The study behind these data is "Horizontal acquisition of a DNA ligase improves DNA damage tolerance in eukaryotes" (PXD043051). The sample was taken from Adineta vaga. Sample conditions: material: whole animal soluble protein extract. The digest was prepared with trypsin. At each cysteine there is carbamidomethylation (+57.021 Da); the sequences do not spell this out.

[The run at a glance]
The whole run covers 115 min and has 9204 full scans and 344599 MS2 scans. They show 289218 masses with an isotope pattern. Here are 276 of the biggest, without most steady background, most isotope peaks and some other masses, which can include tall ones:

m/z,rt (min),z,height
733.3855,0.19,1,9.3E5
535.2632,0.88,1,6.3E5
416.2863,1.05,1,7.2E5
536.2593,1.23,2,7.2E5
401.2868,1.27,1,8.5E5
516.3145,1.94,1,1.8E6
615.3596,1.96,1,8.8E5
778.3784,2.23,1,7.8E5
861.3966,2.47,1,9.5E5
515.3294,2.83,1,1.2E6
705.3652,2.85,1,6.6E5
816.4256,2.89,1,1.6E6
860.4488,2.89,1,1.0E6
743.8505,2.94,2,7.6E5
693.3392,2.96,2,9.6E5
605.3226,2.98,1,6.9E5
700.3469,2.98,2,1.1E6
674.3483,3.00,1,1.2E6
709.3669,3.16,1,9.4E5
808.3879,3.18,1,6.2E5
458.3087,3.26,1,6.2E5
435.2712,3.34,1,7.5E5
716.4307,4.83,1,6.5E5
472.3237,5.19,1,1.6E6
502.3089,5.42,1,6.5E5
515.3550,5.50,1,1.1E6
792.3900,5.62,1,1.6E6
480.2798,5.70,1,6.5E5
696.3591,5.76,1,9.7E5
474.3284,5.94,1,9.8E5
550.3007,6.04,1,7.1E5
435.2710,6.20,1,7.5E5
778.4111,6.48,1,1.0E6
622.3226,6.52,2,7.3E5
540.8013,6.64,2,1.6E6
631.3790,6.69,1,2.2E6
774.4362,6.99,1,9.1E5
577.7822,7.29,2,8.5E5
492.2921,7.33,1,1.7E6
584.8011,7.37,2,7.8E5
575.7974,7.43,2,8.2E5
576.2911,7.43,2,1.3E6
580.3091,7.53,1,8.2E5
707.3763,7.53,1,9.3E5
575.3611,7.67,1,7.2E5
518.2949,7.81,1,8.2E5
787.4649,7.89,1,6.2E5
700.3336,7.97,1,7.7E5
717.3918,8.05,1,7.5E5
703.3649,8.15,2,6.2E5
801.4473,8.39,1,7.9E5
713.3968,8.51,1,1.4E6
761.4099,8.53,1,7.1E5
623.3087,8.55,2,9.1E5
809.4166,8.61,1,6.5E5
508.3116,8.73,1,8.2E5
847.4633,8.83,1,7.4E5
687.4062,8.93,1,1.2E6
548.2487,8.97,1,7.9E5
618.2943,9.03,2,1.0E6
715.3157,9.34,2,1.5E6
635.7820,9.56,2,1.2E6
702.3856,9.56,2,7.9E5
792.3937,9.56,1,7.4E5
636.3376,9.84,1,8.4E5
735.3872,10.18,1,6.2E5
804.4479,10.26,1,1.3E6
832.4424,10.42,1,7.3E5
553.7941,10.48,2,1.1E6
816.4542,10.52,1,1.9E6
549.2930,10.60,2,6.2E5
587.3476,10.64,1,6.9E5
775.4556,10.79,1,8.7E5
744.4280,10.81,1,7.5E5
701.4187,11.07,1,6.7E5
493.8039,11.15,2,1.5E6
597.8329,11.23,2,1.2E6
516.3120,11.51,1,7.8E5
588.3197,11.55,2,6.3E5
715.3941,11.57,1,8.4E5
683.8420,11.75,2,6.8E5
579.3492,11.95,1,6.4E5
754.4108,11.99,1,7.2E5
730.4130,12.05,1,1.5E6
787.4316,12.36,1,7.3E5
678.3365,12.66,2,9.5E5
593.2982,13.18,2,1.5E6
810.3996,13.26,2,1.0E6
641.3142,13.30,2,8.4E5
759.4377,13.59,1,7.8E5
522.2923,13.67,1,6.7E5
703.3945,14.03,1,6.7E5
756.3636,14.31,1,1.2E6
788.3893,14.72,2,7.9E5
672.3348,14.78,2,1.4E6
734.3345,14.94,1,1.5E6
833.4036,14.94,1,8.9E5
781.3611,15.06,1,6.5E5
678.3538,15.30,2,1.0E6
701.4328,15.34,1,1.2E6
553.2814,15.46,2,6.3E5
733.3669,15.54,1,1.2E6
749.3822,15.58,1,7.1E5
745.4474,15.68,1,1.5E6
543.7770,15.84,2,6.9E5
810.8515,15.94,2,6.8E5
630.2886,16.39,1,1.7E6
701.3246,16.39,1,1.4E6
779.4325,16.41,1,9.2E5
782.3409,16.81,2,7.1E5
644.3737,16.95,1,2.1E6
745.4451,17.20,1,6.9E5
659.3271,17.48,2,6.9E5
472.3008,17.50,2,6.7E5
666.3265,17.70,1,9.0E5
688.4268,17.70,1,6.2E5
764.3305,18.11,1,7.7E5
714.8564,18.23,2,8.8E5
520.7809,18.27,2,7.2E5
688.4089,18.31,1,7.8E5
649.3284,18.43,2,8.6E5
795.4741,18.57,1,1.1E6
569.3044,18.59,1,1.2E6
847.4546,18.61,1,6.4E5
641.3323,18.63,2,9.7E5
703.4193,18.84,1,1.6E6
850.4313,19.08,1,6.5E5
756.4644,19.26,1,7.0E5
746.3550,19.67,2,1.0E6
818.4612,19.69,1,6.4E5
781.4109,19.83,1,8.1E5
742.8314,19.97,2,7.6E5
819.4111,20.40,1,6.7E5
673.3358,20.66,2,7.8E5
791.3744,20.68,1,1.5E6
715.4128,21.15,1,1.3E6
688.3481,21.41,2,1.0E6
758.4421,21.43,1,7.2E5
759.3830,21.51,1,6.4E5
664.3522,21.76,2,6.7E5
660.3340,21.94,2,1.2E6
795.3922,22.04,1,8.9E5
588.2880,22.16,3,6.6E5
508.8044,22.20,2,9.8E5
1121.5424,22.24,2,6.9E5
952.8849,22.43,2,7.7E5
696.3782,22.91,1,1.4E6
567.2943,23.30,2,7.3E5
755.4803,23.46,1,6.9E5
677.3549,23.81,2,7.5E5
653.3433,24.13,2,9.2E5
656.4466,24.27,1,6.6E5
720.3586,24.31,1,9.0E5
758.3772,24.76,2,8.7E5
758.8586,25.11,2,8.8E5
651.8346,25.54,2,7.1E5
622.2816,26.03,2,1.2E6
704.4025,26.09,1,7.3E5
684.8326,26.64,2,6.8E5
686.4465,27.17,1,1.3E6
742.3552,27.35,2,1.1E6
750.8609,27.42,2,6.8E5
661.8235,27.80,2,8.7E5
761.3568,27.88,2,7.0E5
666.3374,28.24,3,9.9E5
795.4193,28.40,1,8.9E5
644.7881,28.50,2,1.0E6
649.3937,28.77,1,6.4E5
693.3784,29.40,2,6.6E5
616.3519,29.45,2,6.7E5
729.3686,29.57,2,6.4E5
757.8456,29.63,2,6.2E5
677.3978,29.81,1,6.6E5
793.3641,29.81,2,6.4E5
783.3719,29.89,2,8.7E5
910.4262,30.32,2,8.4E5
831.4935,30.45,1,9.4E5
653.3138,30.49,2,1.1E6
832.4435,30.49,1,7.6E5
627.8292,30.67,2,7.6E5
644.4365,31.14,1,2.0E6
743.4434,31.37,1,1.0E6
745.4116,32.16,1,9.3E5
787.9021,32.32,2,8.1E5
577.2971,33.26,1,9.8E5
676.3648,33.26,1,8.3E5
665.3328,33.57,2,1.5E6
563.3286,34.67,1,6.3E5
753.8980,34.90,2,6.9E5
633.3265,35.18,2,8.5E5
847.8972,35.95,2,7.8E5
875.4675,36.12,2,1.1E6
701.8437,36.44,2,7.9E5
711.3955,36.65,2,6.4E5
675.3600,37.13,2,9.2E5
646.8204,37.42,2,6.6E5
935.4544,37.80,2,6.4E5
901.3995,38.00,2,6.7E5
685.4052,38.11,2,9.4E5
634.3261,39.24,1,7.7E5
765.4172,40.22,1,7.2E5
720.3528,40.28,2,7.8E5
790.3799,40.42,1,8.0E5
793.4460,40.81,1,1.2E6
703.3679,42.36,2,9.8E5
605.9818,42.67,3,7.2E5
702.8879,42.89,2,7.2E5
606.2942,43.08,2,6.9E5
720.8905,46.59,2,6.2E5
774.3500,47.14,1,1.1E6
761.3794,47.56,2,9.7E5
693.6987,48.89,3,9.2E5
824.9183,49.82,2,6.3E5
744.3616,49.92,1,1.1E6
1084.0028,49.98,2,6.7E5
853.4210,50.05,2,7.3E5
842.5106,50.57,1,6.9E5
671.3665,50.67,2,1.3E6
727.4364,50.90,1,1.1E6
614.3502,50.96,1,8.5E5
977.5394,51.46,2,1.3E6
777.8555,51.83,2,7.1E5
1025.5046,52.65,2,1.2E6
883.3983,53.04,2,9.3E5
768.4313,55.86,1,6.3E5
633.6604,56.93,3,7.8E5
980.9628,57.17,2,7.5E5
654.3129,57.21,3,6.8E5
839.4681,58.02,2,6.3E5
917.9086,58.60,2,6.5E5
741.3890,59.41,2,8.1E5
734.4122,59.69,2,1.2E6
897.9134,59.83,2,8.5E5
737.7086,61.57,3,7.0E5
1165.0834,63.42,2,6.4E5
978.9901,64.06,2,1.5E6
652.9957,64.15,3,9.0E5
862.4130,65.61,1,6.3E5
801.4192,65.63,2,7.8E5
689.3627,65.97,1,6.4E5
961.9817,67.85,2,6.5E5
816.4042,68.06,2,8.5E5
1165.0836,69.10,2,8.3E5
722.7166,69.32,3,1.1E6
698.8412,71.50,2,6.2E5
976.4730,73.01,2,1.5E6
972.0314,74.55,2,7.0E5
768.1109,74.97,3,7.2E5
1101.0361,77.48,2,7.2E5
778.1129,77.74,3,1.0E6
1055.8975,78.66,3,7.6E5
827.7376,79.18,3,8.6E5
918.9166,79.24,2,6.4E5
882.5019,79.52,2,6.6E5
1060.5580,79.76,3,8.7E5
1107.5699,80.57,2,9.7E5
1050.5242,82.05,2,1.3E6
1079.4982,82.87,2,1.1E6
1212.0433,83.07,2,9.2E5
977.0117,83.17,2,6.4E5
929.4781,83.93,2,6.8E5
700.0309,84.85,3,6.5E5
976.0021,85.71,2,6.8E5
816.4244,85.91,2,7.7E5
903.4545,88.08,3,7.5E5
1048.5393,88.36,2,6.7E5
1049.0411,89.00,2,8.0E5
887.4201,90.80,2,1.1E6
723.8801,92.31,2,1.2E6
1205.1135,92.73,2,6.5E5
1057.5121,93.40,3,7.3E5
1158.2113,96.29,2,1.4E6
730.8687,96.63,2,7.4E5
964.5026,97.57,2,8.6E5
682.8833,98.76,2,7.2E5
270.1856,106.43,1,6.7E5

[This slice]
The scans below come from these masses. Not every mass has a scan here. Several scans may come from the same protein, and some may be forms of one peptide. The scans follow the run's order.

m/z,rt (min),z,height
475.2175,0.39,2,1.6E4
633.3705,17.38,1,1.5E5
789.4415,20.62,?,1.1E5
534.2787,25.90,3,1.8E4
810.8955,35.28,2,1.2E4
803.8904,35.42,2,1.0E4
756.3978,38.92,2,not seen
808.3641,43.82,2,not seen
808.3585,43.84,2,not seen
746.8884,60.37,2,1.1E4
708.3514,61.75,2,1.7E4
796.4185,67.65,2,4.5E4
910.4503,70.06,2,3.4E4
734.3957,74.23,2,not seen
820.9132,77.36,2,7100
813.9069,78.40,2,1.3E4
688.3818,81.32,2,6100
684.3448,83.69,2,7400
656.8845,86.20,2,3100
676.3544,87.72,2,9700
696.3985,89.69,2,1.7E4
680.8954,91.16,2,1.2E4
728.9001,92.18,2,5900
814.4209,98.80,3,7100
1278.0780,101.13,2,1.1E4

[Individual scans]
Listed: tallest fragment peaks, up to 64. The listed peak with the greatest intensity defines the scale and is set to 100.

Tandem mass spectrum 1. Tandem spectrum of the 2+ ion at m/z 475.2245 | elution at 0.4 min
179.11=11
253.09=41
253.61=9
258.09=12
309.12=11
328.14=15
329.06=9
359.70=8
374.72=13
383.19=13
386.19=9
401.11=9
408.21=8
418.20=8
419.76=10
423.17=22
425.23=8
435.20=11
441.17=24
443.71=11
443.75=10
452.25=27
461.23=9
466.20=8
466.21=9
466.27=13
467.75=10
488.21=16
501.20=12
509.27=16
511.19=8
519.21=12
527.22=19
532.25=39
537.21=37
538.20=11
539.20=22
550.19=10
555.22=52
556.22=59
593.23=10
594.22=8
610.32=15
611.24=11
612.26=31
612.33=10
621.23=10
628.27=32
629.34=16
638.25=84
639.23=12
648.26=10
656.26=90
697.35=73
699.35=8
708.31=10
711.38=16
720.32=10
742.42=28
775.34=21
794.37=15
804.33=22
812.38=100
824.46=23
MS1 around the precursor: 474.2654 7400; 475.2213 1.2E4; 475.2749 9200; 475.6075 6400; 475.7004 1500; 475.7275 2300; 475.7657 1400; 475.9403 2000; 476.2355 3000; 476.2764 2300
Peak identities: y4 at 509.27 | y5 at 610.32 | y6 at 697.35 | y7 at 812.38 | b2 at 253.09 | b4 at 441.17 | b5 at 555.22 | b6 at 656.26 | y7-H2O at 794.37 | b4-H2O at 423.17 | b5-H2O at 537.21 | b6-H2O at 638.25 | b6-NH3 at 639.23 | a5 at 527.22 | a6 at 628.27
Interpretation: HDSTNTFK (0.99)

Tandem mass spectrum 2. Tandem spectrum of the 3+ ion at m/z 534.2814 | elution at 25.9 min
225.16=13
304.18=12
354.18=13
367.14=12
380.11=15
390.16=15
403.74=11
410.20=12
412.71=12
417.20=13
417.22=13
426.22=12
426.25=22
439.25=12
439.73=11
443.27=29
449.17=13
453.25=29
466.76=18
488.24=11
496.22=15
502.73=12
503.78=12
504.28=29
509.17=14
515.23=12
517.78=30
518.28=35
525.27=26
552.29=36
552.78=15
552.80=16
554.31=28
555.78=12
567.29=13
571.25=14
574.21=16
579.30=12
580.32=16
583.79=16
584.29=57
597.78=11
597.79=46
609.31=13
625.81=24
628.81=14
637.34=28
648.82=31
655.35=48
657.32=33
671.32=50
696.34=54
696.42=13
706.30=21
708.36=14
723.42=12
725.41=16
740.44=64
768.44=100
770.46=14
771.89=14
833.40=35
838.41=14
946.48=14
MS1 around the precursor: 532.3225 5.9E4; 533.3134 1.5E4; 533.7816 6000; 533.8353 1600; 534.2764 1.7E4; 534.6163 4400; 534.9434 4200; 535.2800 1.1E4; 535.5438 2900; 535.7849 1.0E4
Peak identities: nothing assigned
Interpretation: no reliable match

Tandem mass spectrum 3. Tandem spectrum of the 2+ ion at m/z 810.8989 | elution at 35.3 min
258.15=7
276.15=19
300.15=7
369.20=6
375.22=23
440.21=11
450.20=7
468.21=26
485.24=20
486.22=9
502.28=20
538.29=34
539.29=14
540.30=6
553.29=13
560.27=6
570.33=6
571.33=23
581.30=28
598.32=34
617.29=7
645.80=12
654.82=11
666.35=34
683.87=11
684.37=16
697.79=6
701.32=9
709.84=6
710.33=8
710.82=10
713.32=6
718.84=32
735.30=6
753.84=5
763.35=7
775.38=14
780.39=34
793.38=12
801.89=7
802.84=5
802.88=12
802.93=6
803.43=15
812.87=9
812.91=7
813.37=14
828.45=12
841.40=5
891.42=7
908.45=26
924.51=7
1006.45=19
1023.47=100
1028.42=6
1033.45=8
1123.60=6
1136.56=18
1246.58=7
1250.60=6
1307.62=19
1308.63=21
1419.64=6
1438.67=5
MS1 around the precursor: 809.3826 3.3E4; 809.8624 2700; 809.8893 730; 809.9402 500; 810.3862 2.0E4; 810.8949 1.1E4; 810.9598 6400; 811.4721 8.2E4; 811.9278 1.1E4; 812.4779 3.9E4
Peak identities: y2 at 276.15 | y3 at 375.22 | y4 at 538.29 | y5 at 666.35 | y6 at 780.39 | y7 at 908.45 | y8 at 1023.47 | y9 at 1136.56 | y10 at 1250.60 | y11 at 1307.62 | y12²⁺ at 718.84 | y13²⁺ at 775.38 | b5 at 485.24 | b6 at 598.32 | b8 at 841.40 | b11 at 1246.58 | y2-H2O at 258.15 | y6-NH3 at 763.35 | y7-NH3 at 891.42 | y8-NH3 at 1006.45 | y9-NH3²⁺ at 560.27 | y10-NH3²⁺ at 617.29 | y11-NH3²⁺ at 645.80 | y12-NH3 at 1419.64 | y12-H2O²⁺ at 709.84 | y12-NH3²⁺ at 710.33 | b5-NH3 at 468.21 | b6-NH3 at 581.30 | a6 at 570.33 | prec-H2O²⁺ at 801.89 | int LEG at 300.15 | y12-NH3²⁺ isotope at 710.82 | y11 isotope at 1308.63
Interpretation: ALEGNIDQNQYVEK (0.99)

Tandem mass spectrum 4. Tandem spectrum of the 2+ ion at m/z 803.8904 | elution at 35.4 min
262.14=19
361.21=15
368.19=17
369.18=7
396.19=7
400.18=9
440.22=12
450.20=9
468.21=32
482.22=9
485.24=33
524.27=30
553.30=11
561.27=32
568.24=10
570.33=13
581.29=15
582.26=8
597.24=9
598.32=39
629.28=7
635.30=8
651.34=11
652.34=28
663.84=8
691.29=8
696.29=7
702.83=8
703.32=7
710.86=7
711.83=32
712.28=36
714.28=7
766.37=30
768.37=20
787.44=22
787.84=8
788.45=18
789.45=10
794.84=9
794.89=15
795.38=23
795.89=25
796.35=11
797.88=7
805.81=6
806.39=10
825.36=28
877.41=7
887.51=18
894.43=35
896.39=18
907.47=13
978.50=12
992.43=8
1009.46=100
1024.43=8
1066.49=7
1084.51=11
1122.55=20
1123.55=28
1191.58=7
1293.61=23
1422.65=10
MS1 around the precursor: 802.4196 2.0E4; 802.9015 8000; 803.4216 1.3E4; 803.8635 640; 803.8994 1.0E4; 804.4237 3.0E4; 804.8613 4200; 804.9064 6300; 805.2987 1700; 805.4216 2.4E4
Peak identities: y2 at 262.14 | y3 at 361.21 | y4 at 524.27 | y5 at 652.34 | y6 at 766.37 | y7 at 894.43 | y8 at 1009.46 | y9 at 1122.55 | y11 at 1293.61 | y12 at 1422.65 | y12²⁺ at 711.83 | y13²⁺ at 768.37 | b5 at 485.24 | b6 at 598.32 | y5-NH3 at 635.30 | y7-NH3 at 877.41 | y8-NH3 at 992.43 | y12-H2O²⁺ at 702.83 | y12-NH3²⁺ at 703.32 | b5-NH3 at 468.21 | b6-NH3 at 581.29 | b10-NH3 at 1066.49 | a6 at 570.33 | prec-H2O²⁺ at 794.89 | prec-NH3²⁺ at 795.38 | int GNID at 400.18 | prec-NH3²⁺ isotope at 795.89
Interpretation: ALEGNIDQNQYVDK (0.99)

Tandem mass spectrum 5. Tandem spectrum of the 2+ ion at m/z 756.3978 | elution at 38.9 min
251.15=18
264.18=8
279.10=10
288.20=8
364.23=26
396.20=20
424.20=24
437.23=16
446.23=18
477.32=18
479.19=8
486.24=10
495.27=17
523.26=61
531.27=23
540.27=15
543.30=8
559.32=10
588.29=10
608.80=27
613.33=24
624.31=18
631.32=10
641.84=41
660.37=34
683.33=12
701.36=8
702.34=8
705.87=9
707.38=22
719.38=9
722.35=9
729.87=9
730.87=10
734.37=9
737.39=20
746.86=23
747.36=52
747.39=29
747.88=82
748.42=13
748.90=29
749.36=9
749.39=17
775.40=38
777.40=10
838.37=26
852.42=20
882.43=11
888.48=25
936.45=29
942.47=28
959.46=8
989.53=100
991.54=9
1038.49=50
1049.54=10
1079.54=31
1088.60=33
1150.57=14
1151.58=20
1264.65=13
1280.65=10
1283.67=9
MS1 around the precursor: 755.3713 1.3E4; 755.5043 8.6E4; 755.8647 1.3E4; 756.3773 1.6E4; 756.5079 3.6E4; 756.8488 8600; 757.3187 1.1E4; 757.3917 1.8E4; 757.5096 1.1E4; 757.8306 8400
Peak identities: y4 at 446.23 | y5 at 559.32 | y6 at 660.37 | y7 at 775.40 | y8 at 888.48 | y9 at 989.53 | y9²⁺ at 495.27 | y10 at 1088.60 | y11²⁺ at 613.33 | y12²⁺ at 641.84 | y13²⁺ at 705.87 | b4 at 424.20 | b5 at 523.26 | b6 at 624.31 | b7 at 737.39 | b8 at 852.42 | b12 at 1280.65 | y12-H2O at 1264.65 | b7-H2O at 719.38 | b9-NH3 at 936.45 | b10-NH3 at 1049.54 | a4 at 396.20 | prec-H2O²⁺ at 747.39 | prec-NH3²⁺ at 747.88
Interpretation: TQGHVTIDTLVDGR (0.99)

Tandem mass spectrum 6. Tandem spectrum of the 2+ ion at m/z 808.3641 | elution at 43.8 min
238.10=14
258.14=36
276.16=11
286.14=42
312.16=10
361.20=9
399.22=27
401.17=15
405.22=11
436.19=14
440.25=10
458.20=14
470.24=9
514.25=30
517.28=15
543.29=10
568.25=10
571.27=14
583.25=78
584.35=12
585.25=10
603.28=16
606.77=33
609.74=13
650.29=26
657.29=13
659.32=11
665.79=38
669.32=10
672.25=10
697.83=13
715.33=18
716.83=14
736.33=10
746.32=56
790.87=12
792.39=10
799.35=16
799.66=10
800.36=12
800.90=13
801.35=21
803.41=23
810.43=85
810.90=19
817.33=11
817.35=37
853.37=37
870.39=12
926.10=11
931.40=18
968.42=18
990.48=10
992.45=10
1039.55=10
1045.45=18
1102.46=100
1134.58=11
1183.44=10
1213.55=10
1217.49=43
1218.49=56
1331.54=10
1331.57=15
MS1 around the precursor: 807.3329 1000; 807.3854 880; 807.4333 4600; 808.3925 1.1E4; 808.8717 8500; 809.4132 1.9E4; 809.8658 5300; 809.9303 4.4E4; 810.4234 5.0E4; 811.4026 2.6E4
Peak identities: y2 at 276.16 | y3 at 436.19 | y4 at 583.25 | y5 at 746.32 | y6 at 817.35 | y7 at 931.40 | y8 at 1045.45 | y9 at 1102.46 | y10 at 1217.49 | y11²⁺ at 665.79 | y12²⁺ at 715.33 | b3 at 286.14 | b4 at 399.22 | b5 at 514.25 | b6 at 571.27 | b8 at 799.35 | b9 at 870.39 | b9-NH3 at 853.37 | a3 at 258.14 | y10 isotope at 1218.49
Interpretation: GEVLDGNNAYFCEK (0.99)

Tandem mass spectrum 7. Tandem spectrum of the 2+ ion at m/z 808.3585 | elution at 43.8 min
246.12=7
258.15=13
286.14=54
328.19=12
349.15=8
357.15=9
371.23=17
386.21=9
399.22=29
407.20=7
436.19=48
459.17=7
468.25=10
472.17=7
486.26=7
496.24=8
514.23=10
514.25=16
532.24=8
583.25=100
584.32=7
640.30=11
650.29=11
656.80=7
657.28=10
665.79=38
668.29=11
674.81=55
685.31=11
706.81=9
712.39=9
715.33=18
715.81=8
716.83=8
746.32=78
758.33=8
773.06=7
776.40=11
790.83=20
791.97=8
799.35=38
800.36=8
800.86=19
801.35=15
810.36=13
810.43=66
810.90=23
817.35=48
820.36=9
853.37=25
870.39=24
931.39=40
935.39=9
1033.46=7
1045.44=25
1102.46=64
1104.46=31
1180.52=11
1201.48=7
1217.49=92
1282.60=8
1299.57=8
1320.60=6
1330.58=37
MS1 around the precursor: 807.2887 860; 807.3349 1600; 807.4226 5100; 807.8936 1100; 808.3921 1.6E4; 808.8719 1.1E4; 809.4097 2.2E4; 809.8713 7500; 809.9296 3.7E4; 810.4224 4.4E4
Same precursor as scan 6 and at about the same time. Recurring here: scan 6's y5, y6, y7, y8, y9, y10, y11²⁺ and y12²⁺.
Peak identities: y3 at 436.19 | y4 at 583.25 | y5 at 746.32 | y6 at 817.35 | y7 at 931.39 | y8 at 1045.44 | y9 at 1102.46 | y10 at 1217.49 | y11 at 1330.58 | y11²⁺ at 665.79 | y12²⁺ at 715.33 | b3 at 286.14 | b4 at 399.22 | b5 at 514.25 | b7 at 685.31 | b8 at 799.35 | b9 at 870.39 | b10 at 1033.46 | b11 at 1180.52 | y11-NH3²⁺ at 657.28 | y12-NH3²⁺ at 706.81 | b5-H2O at 496.24 | b7-NH3 at 668.29 | b9-NH3 at 853.37 | a3 at 258.15 | a4 at 371.23 | a5 at 486.26 | int VLD at 328.19 | int GNNA at 357.15
Interpretation: GEVLDGNNAYFCEK (0.99)

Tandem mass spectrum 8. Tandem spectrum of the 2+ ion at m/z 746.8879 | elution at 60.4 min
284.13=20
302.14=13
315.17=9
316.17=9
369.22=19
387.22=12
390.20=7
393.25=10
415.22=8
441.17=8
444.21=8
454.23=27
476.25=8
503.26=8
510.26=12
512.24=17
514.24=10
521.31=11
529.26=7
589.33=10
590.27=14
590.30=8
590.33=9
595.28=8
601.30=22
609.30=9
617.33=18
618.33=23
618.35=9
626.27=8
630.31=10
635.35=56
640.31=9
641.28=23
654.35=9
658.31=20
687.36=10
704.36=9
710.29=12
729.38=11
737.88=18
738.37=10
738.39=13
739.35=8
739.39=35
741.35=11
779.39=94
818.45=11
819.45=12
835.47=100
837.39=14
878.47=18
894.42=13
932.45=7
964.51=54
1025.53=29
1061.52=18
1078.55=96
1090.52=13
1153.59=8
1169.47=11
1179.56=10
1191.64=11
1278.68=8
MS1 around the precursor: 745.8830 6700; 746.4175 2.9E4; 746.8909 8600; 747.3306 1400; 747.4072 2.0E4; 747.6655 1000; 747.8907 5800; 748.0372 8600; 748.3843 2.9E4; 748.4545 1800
Peak identities: y3 at 393.25 | y4 at 521.31 | y5 at 635.35 | y7 at 835.47 | y8 at 964.51 | y9 at 1078.55 | y10 at 1191.64 | y11 at 1278.68 | b3 at 302.14 | b4 at 415.22 | b5 at 529.26 | b6 at 658.31 | y5-NH3 at 618.33 | y7-NH3 at 818.45 | y9-NH3 at 1061.52 | b3-H2O at 284.13 | b5-NH3 at 512.24 | b6-NH3 at 641.28 | a4 at 387.22 | a6 at 630.31 | prec-H2O²⁺ at 737.88 | prec-NH3²⁺ at 738.37 | int SLN at 315.17 | int SLNE at 444.21 | int LNQF at 503.26
Interpretation: VDSLNESLNQFVK (0.99)

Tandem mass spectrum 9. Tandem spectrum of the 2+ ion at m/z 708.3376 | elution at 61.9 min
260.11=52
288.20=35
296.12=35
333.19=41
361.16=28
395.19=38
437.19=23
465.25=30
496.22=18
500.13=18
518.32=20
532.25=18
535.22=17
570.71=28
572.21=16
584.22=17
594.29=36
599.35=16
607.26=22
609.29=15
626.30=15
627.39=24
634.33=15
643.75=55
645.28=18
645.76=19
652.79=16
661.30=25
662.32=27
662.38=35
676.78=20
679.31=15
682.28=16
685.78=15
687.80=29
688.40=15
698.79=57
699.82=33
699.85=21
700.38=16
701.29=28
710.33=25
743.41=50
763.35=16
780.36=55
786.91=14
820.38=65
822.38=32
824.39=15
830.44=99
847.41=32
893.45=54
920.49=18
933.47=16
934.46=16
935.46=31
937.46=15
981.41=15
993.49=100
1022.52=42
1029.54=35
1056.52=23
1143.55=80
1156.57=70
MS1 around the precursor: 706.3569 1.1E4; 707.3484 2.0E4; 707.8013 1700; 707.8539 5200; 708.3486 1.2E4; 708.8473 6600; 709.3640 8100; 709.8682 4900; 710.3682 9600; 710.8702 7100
Peak identities: y2 at 333.19 | y6 at 743.41 | y7 at 830.44 | y8 at 993.49 | y9 at 1156.57 | b2 at 260.11 | prec-NH3²⁺ at 699.82
Interpretation: MQYYSPEALWK (0.90)

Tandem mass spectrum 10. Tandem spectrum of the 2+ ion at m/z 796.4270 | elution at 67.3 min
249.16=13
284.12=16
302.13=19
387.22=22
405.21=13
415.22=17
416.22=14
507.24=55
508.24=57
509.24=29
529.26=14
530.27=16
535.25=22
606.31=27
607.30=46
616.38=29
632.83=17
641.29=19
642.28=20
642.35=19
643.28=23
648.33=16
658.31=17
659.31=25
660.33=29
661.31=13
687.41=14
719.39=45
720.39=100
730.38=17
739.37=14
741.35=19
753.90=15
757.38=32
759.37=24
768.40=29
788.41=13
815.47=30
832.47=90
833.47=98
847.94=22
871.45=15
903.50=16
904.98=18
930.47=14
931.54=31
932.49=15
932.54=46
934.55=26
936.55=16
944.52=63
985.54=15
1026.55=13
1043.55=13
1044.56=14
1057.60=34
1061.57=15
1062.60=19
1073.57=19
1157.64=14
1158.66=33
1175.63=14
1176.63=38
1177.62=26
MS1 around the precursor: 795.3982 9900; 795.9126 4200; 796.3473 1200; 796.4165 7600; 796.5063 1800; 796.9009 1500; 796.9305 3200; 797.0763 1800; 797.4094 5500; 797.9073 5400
Peak identities: y5 at 616.38 | y6 at 687.41 | y7 at 815.47 | y8 at 944.52 | y9 at 1057.60 | y10 at 1158.66 | b5 at 535.25 | b6 at 648.33 | b7-H2O at 759.37
Interpretation: SAQFTLEQAQSLLR (0.90)
Another precursor seems to contribute: VSDINEVILVGGMSR (2+), giving b3 at 302.13 | b4 at 415.22 | y5 at 507.24 | b5 at 529.26 | y6 at 606.31 | b6 at 658.31 | y7 at 719.39 | b7 at 757.38 | y8 at 832.47 | y9 at 931.54

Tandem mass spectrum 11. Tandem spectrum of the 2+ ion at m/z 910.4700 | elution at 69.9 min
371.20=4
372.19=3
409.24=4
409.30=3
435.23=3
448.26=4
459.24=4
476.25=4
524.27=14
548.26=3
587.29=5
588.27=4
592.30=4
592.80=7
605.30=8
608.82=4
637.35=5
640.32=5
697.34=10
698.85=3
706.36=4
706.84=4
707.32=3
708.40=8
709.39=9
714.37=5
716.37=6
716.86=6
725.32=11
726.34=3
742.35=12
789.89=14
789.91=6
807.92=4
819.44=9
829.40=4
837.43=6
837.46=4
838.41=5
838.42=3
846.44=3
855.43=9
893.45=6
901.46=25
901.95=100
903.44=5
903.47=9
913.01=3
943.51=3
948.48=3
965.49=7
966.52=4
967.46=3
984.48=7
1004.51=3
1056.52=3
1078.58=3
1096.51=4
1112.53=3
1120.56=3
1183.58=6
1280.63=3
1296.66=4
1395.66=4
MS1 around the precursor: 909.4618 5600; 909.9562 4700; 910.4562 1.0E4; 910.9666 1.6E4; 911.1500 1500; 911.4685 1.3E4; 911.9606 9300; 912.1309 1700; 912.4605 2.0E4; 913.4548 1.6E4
Peak identities: nothing assigned
Interpretation: none found

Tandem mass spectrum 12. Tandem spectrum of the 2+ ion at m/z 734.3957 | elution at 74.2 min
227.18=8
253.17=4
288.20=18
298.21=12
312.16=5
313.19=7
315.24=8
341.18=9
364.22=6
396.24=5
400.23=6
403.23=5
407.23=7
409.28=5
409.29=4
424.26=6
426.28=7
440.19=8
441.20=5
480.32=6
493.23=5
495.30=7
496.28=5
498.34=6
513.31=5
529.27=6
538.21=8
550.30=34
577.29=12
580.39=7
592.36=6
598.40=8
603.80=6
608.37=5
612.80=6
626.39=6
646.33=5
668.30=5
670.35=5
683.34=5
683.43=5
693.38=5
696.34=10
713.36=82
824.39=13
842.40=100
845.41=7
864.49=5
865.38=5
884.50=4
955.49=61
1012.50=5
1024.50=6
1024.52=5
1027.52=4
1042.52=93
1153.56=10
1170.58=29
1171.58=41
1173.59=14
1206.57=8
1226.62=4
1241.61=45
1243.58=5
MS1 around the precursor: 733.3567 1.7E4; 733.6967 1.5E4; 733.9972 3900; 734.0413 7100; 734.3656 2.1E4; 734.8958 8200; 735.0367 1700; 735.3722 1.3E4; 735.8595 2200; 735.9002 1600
Peak identities: y2 at 288.20 | y3 at 403.23 | y4 at 550.30 | y5 at 713.36 | y6 at 842.40 | y7 at 955.49 | y8 at 1042.52 | y9 at 1170.58 | y10 at 1241.61 | b2 at 227.18 | b3 at 298.21 | b4 at 426.28 | b5 at 513.31 | b6 at 626.39 | y5-NH3 at 696.34 | y6-H2O at 824.39 | y8-H2O at 1024.52 | y9-NH3 at 1153.56 | y9-NH3²⁺ at 577.29 | y10-NH3²⁺ at 612.80 | b5-H2O at 495.30 | b5-NH3 at 496.28 | b6-H2O at 608.37 | a6 at 598.40 | int LAQ at 313.19 | int SIEY at 493.23 | y9 isotope at 1171.58
Interpretation: LLAQSIEYFDLR (0.99)

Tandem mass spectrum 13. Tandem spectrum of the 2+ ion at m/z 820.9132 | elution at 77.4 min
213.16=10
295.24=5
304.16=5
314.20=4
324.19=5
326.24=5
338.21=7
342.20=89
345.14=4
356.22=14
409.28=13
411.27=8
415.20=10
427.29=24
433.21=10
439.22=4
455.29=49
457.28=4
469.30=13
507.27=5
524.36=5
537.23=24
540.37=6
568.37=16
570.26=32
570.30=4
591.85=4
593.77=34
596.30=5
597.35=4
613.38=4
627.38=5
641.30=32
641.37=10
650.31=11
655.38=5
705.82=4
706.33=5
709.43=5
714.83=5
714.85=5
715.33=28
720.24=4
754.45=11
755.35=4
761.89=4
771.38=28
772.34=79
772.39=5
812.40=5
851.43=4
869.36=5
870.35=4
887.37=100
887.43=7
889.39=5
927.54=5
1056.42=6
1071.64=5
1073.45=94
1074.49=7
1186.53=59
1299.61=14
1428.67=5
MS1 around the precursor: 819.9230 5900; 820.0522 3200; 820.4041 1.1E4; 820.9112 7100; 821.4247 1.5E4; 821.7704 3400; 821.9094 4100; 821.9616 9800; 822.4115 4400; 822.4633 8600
Peak identities: nothing assigned
Interpretation: no confident match

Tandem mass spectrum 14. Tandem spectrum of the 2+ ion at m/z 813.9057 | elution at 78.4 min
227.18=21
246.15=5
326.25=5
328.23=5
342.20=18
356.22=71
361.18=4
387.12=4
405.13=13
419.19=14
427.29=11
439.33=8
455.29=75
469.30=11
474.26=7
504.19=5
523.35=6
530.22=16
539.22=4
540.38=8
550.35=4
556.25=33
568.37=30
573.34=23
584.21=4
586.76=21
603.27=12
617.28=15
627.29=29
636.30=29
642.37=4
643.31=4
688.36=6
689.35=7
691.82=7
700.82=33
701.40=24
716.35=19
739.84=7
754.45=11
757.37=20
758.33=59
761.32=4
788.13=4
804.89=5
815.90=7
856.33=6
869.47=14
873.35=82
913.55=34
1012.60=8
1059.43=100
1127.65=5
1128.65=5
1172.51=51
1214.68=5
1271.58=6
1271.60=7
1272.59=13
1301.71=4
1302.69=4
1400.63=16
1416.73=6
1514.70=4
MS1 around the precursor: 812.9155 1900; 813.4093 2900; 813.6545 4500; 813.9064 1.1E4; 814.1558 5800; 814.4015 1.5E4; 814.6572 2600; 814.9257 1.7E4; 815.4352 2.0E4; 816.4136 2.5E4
Peak identities: y3 at 419.19 | y4 at 556.25 | y5 at 627.29 | y6 at 758.33 | y7 at 873.35 | y8 at 1059.43 | y8²⁺ at 530.22 | y9 at 1172.51 | y9²⁺ at 586.76 | y10²⁺ at 643.31 | b3 at 342.20 | b4 at 455.29 | b5 at 568.37 | b6 at 754.45 | b7 at 869.47 | y4-NH3 at 539.22 | y7-NH3 at 856.33 | a4 at 427.29 | a5 at 540.38 | prec-H2O²⁺ at 804.89 | int IL at 227.18 | int LEI at 356.22 | int LEIL at 469.30 | int WDMA at 504.19
Interpretation: VLEILWDMAHEDR (0.99)

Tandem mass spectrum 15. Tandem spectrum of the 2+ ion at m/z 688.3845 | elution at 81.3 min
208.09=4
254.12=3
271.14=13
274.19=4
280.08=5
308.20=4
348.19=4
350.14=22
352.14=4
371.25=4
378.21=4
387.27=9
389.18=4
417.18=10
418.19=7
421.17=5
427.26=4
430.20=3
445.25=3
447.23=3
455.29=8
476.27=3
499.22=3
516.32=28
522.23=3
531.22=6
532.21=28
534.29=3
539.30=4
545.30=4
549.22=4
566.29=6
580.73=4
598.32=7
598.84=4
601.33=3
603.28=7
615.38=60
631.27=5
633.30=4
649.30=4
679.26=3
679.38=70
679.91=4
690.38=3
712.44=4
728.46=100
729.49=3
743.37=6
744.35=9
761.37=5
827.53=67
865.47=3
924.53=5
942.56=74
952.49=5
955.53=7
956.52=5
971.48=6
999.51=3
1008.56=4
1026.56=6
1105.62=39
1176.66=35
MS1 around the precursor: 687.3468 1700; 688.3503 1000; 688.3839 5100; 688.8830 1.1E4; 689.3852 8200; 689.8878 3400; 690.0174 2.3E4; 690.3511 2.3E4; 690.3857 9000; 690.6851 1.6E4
Peak identities: y2 at 274.19 | y3 at 387.27 | y4 at 516.32 | y5 at 615.38 | y6 at 728.46 | y7 at 827.53 | y8 at 942.56 | y9 at 1105.62 | y10 at 1176.66 | b3 at 271.14 | b5 at 549.22 | b7 at 761.37 | b3-NH3 at 254.12 | b4-NH3 at 417.18 | b5-H2O at 531.22 | b5-NH3 at 532.21 | b6-NH3 at 631.27 | b7-H2O at 743.37 | b7-NH3 at 744.35 | b9-H2O at 971.48 | prec-H2O²⁺ at 679.38 | int AYD at 350.14 | int AAYD at 421.17 | int DVLV at 427.26 | int LVEL at 455.29
Interpretation: QAAYDVLVELVR (0.99)

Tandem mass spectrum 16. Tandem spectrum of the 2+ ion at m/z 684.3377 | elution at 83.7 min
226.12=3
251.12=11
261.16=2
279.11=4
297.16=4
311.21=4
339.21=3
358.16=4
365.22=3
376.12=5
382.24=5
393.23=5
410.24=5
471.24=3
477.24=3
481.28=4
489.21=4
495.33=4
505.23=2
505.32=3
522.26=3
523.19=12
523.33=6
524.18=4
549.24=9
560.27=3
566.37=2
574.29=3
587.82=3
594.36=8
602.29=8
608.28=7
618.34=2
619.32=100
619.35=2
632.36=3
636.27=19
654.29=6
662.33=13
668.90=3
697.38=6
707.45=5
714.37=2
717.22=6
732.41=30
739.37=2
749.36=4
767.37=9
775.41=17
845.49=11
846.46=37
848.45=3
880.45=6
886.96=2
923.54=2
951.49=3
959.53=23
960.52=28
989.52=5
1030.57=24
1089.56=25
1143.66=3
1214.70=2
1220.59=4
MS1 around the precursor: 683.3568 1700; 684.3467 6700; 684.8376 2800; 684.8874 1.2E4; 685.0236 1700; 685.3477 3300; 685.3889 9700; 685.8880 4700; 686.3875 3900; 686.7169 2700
Peak identities: y3 at 393.23 | y4 at 522.26 | y5 at 619.32 | y6 at 732.41 | y7 at 845.49 | y8 at 960.52 | y9 at 1089.56 | y10 at 1220.59 | b2 at 279.11 | b4 at 523.19 | b5 at 636.27 | b6 at 749.36 | y5-NH3 at 602.29 | a2 at 251.12 | a5 at 608.28 | int EDL at 358.16 | int MED at 376.12 | int EDLI at 471.24 | int MEDL at 489.21
Interpretation: FMEDLIPEAFR (0.99)
Another precursor seems to contribute: NSHDSLLLALDEILKDEK (3+), giving y5 at 632.36 | b6 at 654.29 | b7 at 767.37 | b8 at 880.45 | b9 at 951.49 | y8 at 989.52

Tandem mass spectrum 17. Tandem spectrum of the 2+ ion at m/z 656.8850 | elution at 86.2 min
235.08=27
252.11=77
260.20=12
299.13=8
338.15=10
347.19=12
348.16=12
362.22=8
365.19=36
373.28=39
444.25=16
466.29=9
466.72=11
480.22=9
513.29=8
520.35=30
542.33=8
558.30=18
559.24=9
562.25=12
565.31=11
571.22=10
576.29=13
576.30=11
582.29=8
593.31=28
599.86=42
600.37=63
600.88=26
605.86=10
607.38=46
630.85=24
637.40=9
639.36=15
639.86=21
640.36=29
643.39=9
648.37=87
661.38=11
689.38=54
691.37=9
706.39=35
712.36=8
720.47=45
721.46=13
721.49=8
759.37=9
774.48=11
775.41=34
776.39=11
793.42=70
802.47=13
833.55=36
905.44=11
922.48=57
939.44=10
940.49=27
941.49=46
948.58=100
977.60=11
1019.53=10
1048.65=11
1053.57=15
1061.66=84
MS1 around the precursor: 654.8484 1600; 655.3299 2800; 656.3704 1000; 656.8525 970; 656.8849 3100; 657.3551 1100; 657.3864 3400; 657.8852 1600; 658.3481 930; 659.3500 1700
Peak identities: y2 at 260.20 | y3 at 373.28 | y4 at 520.35 | y5 at 607.38 | y6 at 720.47 | y7 at 833.55 | y8 at 948.58 | y9 at 1061.66 | y10²⁺ at 599.86 | b2 at 252.11 | b3 at 365.19 | b4 at 480.22 | b5 at 593.31 | b6 at 706.39 | b7 at 793.42 | b8 at 940.49 | b9 at 1053.57 | b2-NH3 at 235.08 | b3-H2O at 347.19 | b3-NH3 at 348.16 | b7-H2O at 775.41 | b7-NH3 at 776.39 | b8-H2O at 922.48 | a5 at 565.31 | prec-NH3²⁺ at 648.37 | y10²⁺ isotope at 600.37
Interpretation: NHLDLLSFLLK (0.99)

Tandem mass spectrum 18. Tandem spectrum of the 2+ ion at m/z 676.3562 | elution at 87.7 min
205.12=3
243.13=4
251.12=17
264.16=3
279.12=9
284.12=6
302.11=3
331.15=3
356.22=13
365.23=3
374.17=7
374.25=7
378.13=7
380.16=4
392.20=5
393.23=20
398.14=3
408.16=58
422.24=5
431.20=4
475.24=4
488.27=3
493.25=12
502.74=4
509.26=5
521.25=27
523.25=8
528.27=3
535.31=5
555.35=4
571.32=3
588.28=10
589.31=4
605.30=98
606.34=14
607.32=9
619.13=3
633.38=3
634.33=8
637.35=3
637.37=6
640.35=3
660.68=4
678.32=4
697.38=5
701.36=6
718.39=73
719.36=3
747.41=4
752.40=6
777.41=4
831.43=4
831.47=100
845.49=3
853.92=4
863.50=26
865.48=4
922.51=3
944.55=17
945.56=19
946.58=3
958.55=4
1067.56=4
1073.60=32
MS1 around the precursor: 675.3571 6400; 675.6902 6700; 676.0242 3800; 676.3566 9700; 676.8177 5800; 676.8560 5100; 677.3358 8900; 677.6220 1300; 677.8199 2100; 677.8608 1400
Peak identities: y3 at 393.23 | y5 at 605.30 | y6 at 718.39 | y7 at 831.47 | y8 at 944.55 | y9 at 1073.60 | b2 at 279.12 | b3 at 408.16 | b4 at 521.25 | b5 at 634.33 | b6 at 747.41 | y5-NH3 at 588.28 | y6-NH3 at 701.36 | a2 at 251.12 | a3 at 380.16 | a4 at 493.25 | a5 at 606.34 | int PDA at 284.12 | int EIL at 356.22 | int MEI at 374.17 | y8 isotope at 945.56
Interpretation: FMEILIPDAFR (0.99)

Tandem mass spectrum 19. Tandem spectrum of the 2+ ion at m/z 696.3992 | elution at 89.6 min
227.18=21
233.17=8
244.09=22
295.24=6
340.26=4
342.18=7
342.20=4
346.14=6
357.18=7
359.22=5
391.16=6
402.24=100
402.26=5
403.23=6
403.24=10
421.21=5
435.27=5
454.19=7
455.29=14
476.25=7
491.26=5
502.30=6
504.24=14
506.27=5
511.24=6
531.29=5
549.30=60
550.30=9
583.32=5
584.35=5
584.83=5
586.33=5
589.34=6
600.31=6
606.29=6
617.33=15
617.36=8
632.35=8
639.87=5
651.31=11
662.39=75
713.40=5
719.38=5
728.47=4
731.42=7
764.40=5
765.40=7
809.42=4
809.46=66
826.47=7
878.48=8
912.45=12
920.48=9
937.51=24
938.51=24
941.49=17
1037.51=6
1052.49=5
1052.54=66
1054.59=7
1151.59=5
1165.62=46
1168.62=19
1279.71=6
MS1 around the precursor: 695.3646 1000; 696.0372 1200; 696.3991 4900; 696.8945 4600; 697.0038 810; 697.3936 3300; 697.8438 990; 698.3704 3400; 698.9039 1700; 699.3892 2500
Peak identities: y4 at 402.24 | y5 at 549.30 | y6 at 662.39 | y7 at 809.46 | y8 at 937.51 | y9 at 1052.54 | y10 at 1165.62 | y10²⁺ at 583.32 | b2 at 227.18 | b3 at 340.26 | b4 at 455.29 | y5-H2O at 531.29 | y8-NH3 at 920.48 | b7-NH3 at 826.47 | int DQ at 244.09 | int LID at 342.20 | int IDQ at 357.18 | int DQF at 391.16 | int IDQF at 504.24 | y8 isotope at 938.51
Interpretation: LLIDQFLFPASK (0.99)

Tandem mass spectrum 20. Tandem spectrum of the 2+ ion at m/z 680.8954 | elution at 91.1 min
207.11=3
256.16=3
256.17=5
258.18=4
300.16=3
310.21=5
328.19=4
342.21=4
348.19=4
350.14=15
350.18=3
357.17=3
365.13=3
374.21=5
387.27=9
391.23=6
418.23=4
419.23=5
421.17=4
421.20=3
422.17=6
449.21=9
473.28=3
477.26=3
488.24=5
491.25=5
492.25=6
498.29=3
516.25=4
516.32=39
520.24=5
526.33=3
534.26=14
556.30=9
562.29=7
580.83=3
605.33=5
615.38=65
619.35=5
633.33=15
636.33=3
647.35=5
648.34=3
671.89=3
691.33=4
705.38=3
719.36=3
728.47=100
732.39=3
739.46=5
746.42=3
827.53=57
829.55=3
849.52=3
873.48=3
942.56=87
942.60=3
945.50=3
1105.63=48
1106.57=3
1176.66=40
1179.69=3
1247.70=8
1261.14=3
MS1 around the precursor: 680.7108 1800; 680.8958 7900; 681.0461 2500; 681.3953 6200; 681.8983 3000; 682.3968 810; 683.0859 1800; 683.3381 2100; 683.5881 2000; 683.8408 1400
Peak identities: y3 at 387.27 | y4 at 516.32 | y5 at 615.38 | y6 at 728.47 | y7 at 827.53 | y8 at 942.56 | y9 at 1105.63 | y10 at 1176.66 | y11 at 1247.70 | b3 at 256.16 | b4 at 419.23 | b5 at 534.26 | b6 at 633.33 | b7 at 746.42 | b5-H2O at 516.25 | a4 at 391.23 | a6 at 605.33 | prec-H2O²⁺ at 671.89 | int DVL at 328.19 | int AYD at 350.14 | int AAYD at 421.17 | int AYDV at 449.21 | int YDVL at 491.25
Interpretation: LAAYDVLVELVR (0.99)

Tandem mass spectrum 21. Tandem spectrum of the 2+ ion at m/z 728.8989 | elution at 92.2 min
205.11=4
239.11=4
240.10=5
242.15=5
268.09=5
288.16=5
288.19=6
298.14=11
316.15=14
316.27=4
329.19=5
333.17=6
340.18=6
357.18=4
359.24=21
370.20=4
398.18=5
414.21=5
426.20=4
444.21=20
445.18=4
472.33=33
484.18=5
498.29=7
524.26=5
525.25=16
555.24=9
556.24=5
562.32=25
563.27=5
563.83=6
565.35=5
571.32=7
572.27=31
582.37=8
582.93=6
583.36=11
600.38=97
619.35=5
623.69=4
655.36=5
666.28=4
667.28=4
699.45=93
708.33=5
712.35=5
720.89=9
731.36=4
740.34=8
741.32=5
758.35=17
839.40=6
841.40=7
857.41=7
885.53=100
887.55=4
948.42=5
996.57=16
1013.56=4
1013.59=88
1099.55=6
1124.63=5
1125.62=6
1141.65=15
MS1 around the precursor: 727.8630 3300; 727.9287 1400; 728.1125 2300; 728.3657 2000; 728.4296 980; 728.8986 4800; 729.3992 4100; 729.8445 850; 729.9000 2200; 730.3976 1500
Peak identities: y3 at 359.24 | y4 at 472.33 | y5 at 600.38 | y6 at 699.45 | y7 at 885.53 | y8 at 1013.59 | y9 at 1141.65 | y9²⁺ at 571.32 | b3 at 316.15 | b4 at 444.21 | b5 at 572.27 | b6 at 758.35 | b7 at 857.41 | y5-NH3 at 583.36 | y8-NH3 at 996.57 | y9-NH3 at 1124.63 | y10-NH3²⁺ at 619.35 | b3-H2O at 298.14 | b4-H2O at 426.20 | b5-NH3 at 555.24 | b6-H2O at 740.34 | b6-NH3 at 741.32 | b7-H2O at 839.40 | a3 at 288.16 | int LQ at 242.15 | y9-NH3 isotope at 1125.62
Interpretation: DSLQQWVQLLAR (0.99)

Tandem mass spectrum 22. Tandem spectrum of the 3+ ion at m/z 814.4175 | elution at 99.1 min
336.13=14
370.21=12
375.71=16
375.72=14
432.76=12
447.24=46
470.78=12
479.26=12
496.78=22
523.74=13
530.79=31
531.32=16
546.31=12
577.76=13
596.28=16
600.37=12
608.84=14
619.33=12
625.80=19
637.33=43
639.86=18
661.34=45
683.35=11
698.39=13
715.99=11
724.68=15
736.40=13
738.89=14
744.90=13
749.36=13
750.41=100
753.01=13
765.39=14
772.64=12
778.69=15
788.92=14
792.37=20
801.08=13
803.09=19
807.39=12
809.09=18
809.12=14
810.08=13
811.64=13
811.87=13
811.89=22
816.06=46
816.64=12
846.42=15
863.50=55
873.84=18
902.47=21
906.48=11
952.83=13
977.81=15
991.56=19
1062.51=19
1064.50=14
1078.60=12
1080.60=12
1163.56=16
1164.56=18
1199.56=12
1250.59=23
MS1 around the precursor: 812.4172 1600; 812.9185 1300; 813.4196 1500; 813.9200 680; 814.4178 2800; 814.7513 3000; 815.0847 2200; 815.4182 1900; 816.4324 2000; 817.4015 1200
Peak identities: y3 at 447.24 | y4 at 546.31 | y5 at 661.34 | y7 at 902.47 | y8 at 1062.51 | y9 at 1163.56 | y10 at 1250.59 | y10²⁺ at 625.80 | b4 at 479.26 | b6 at 637.33 | b7 at 750.41 | b7²⁺ at 375.71 | b8 at 863.50 | b9 at 991.56 | b10 at 1078.60 | b12²⁺ at 639.86 | b6-H2O at 619.33 | b10-H2O²⁺ at 530.79 | y9 isotope at 1164.56
Interpretation: HDLISALIQSLSTCQLDVWNK (0.99)

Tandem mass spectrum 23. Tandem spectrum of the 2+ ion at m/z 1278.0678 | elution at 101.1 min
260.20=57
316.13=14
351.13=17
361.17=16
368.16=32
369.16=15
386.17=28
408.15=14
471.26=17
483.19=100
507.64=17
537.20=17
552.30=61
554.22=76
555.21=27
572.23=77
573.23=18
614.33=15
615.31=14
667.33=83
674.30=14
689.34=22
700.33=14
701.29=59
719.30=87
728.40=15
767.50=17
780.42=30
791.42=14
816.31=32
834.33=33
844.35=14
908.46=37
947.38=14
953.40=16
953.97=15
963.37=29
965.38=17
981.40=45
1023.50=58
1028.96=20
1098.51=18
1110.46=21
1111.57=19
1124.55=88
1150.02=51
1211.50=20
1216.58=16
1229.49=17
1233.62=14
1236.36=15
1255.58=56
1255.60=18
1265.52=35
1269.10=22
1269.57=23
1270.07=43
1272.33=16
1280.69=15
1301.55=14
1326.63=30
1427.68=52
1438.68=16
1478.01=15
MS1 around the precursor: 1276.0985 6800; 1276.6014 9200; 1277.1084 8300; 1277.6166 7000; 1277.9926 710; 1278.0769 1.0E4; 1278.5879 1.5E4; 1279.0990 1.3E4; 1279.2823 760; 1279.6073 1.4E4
Peak identities: y2 at 260.20 | y4 at 552.30 | y5 at 667.33 | y6 at 780.42 | y7 at 908.46 | y8 at 1023.50 | y9 at 1124.55 | y10 at 1255.58 | y11 at 1326.63 | y12 at 1427.68 | b3 at 386.17 | b5 at 572.23 | b6 at 719.30 | b7 at 834.33 | b8 at 981.40 | b3-H2O at 368.16 | b4-H2O at 483.19 | b5-H2O at 554.22 | b5-NH3 at 555.21 | b6-H2O at 701.29 | b7-H2O at 816.31 | b8-H2O at 963.37 | b9-H2O at 1110.46 | b10-H2O at 1211.50 | a8 at 953.40 | prec-NH3²⁺ at 1269.57 | prec-NH3²⁺ isotope at 1270.07
Interpretation: EQQDAFDFFTAMTDQIDEYLK (0.99)

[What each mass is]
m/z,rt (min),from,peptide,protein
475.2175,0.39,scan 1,HDSTNTFK,Ubiquitinyl hydrolase 1 (A0A818R4D4)
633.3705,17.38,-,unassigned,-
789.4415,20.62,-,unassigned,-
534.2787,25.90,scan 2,unassigned,-
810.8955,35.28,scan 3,ALEGNIDQNQYVEK,Ubiquitinyl hydrolase 1 (A0A818R4D4)
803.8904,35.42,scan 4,ALEGNIDQNQYVDK,a variant or close relative of Ubiquitinyl hydrolase 1 (A0A818R4D4)
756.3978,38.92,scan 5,TQGHVTIDTLVDGR,Ubiquitinyl hydrolase 1 (A0A818R4D4)
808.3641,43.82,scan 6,GEVLDGNNAYFCEK,a variant or close relative of Ubiquitinyl hydrolase 1 (A0A818R4D4)
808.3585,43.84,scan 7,GEVLDGNNAYFCEK,a variant or close relative of Ubiquitinyl hydrolase 1 (A0A818R4D4)
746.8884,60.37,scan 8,VDSLNESLNQFVK,Ubiquitinyl hydrolase 1 (A0A818R4D4)
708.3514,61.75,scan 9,MQYYSPEALWK,a variant or close relative of Ubiquitinyl hydrolase 1 (A0A818R4D4)
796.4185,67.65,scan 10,SAQFTLEQAQSLLR,a variant or close relative of Ubiquitinyl hydrolase 1 (A0A818R4D4)
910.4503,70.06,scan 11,unassigned,-
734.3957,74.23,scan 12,LLAQSIEYFDLR,Ubiquitinyl hydrolase 1 (A0A818R4D4)
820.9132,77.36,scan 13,unassigned,-
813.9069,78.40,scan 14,VLEILWDMAHEDR,Ubiquitinyl hydrolase 1 (A0A818R4D4)
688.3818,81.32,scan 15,QAAYDVLVELVR,a variant or close relative of Ubiquitinyl hydrolase 1 (A0A818R4D4)
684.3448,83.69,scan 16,FMEDLIPEAFR,a variant or close relative of Ubiquitinyl hydrolase 1 (A0A818R4D4)
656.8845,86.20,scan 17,NHLDLLSFLLK,Ubiquitinyl hydrolase 1 (A0A818R4D4)
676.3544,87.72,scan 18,FMEILIPDAFR,Ubiquitinyl hydrolase 1 (A0A818R4D4)
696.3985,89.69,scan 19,LLIDQFLFPASK,Ubiquitinyl hydrolase 1 (A0A818R4D4)
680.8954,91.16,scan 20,LAAYDVLVELVR,Ubiquitinyl hydrolase 1 (A0A818R4D4)
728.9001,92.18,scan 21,DSLQQWVQLLAR,a variant or close relative of Ubiquitinyl hydrolase 1 (A0A818R4D4)
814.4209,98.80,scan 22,HDLISALIQSLSTCQLDVWNK,Ubiquitinyl hydrolase 1 (A0A818R4D4)
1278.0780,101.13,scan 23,EQQDAFDFFTAMTDQIDEYLK,Ubiquitinyl hydrolase 1 (A0A818R4D4)

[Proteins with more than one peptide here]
- Scans 1, 3, 4, 5, 6, 7, 8, 9, 10, 12, 14, 15, 16, 17, 18, 19, 20, 21, 22 and 23: 19 peptides of Ubiquitinyl hydrolase 1 (OXD698_LOCUS9034, A0A818R4D4, Adineta steineri) or of its close relatives.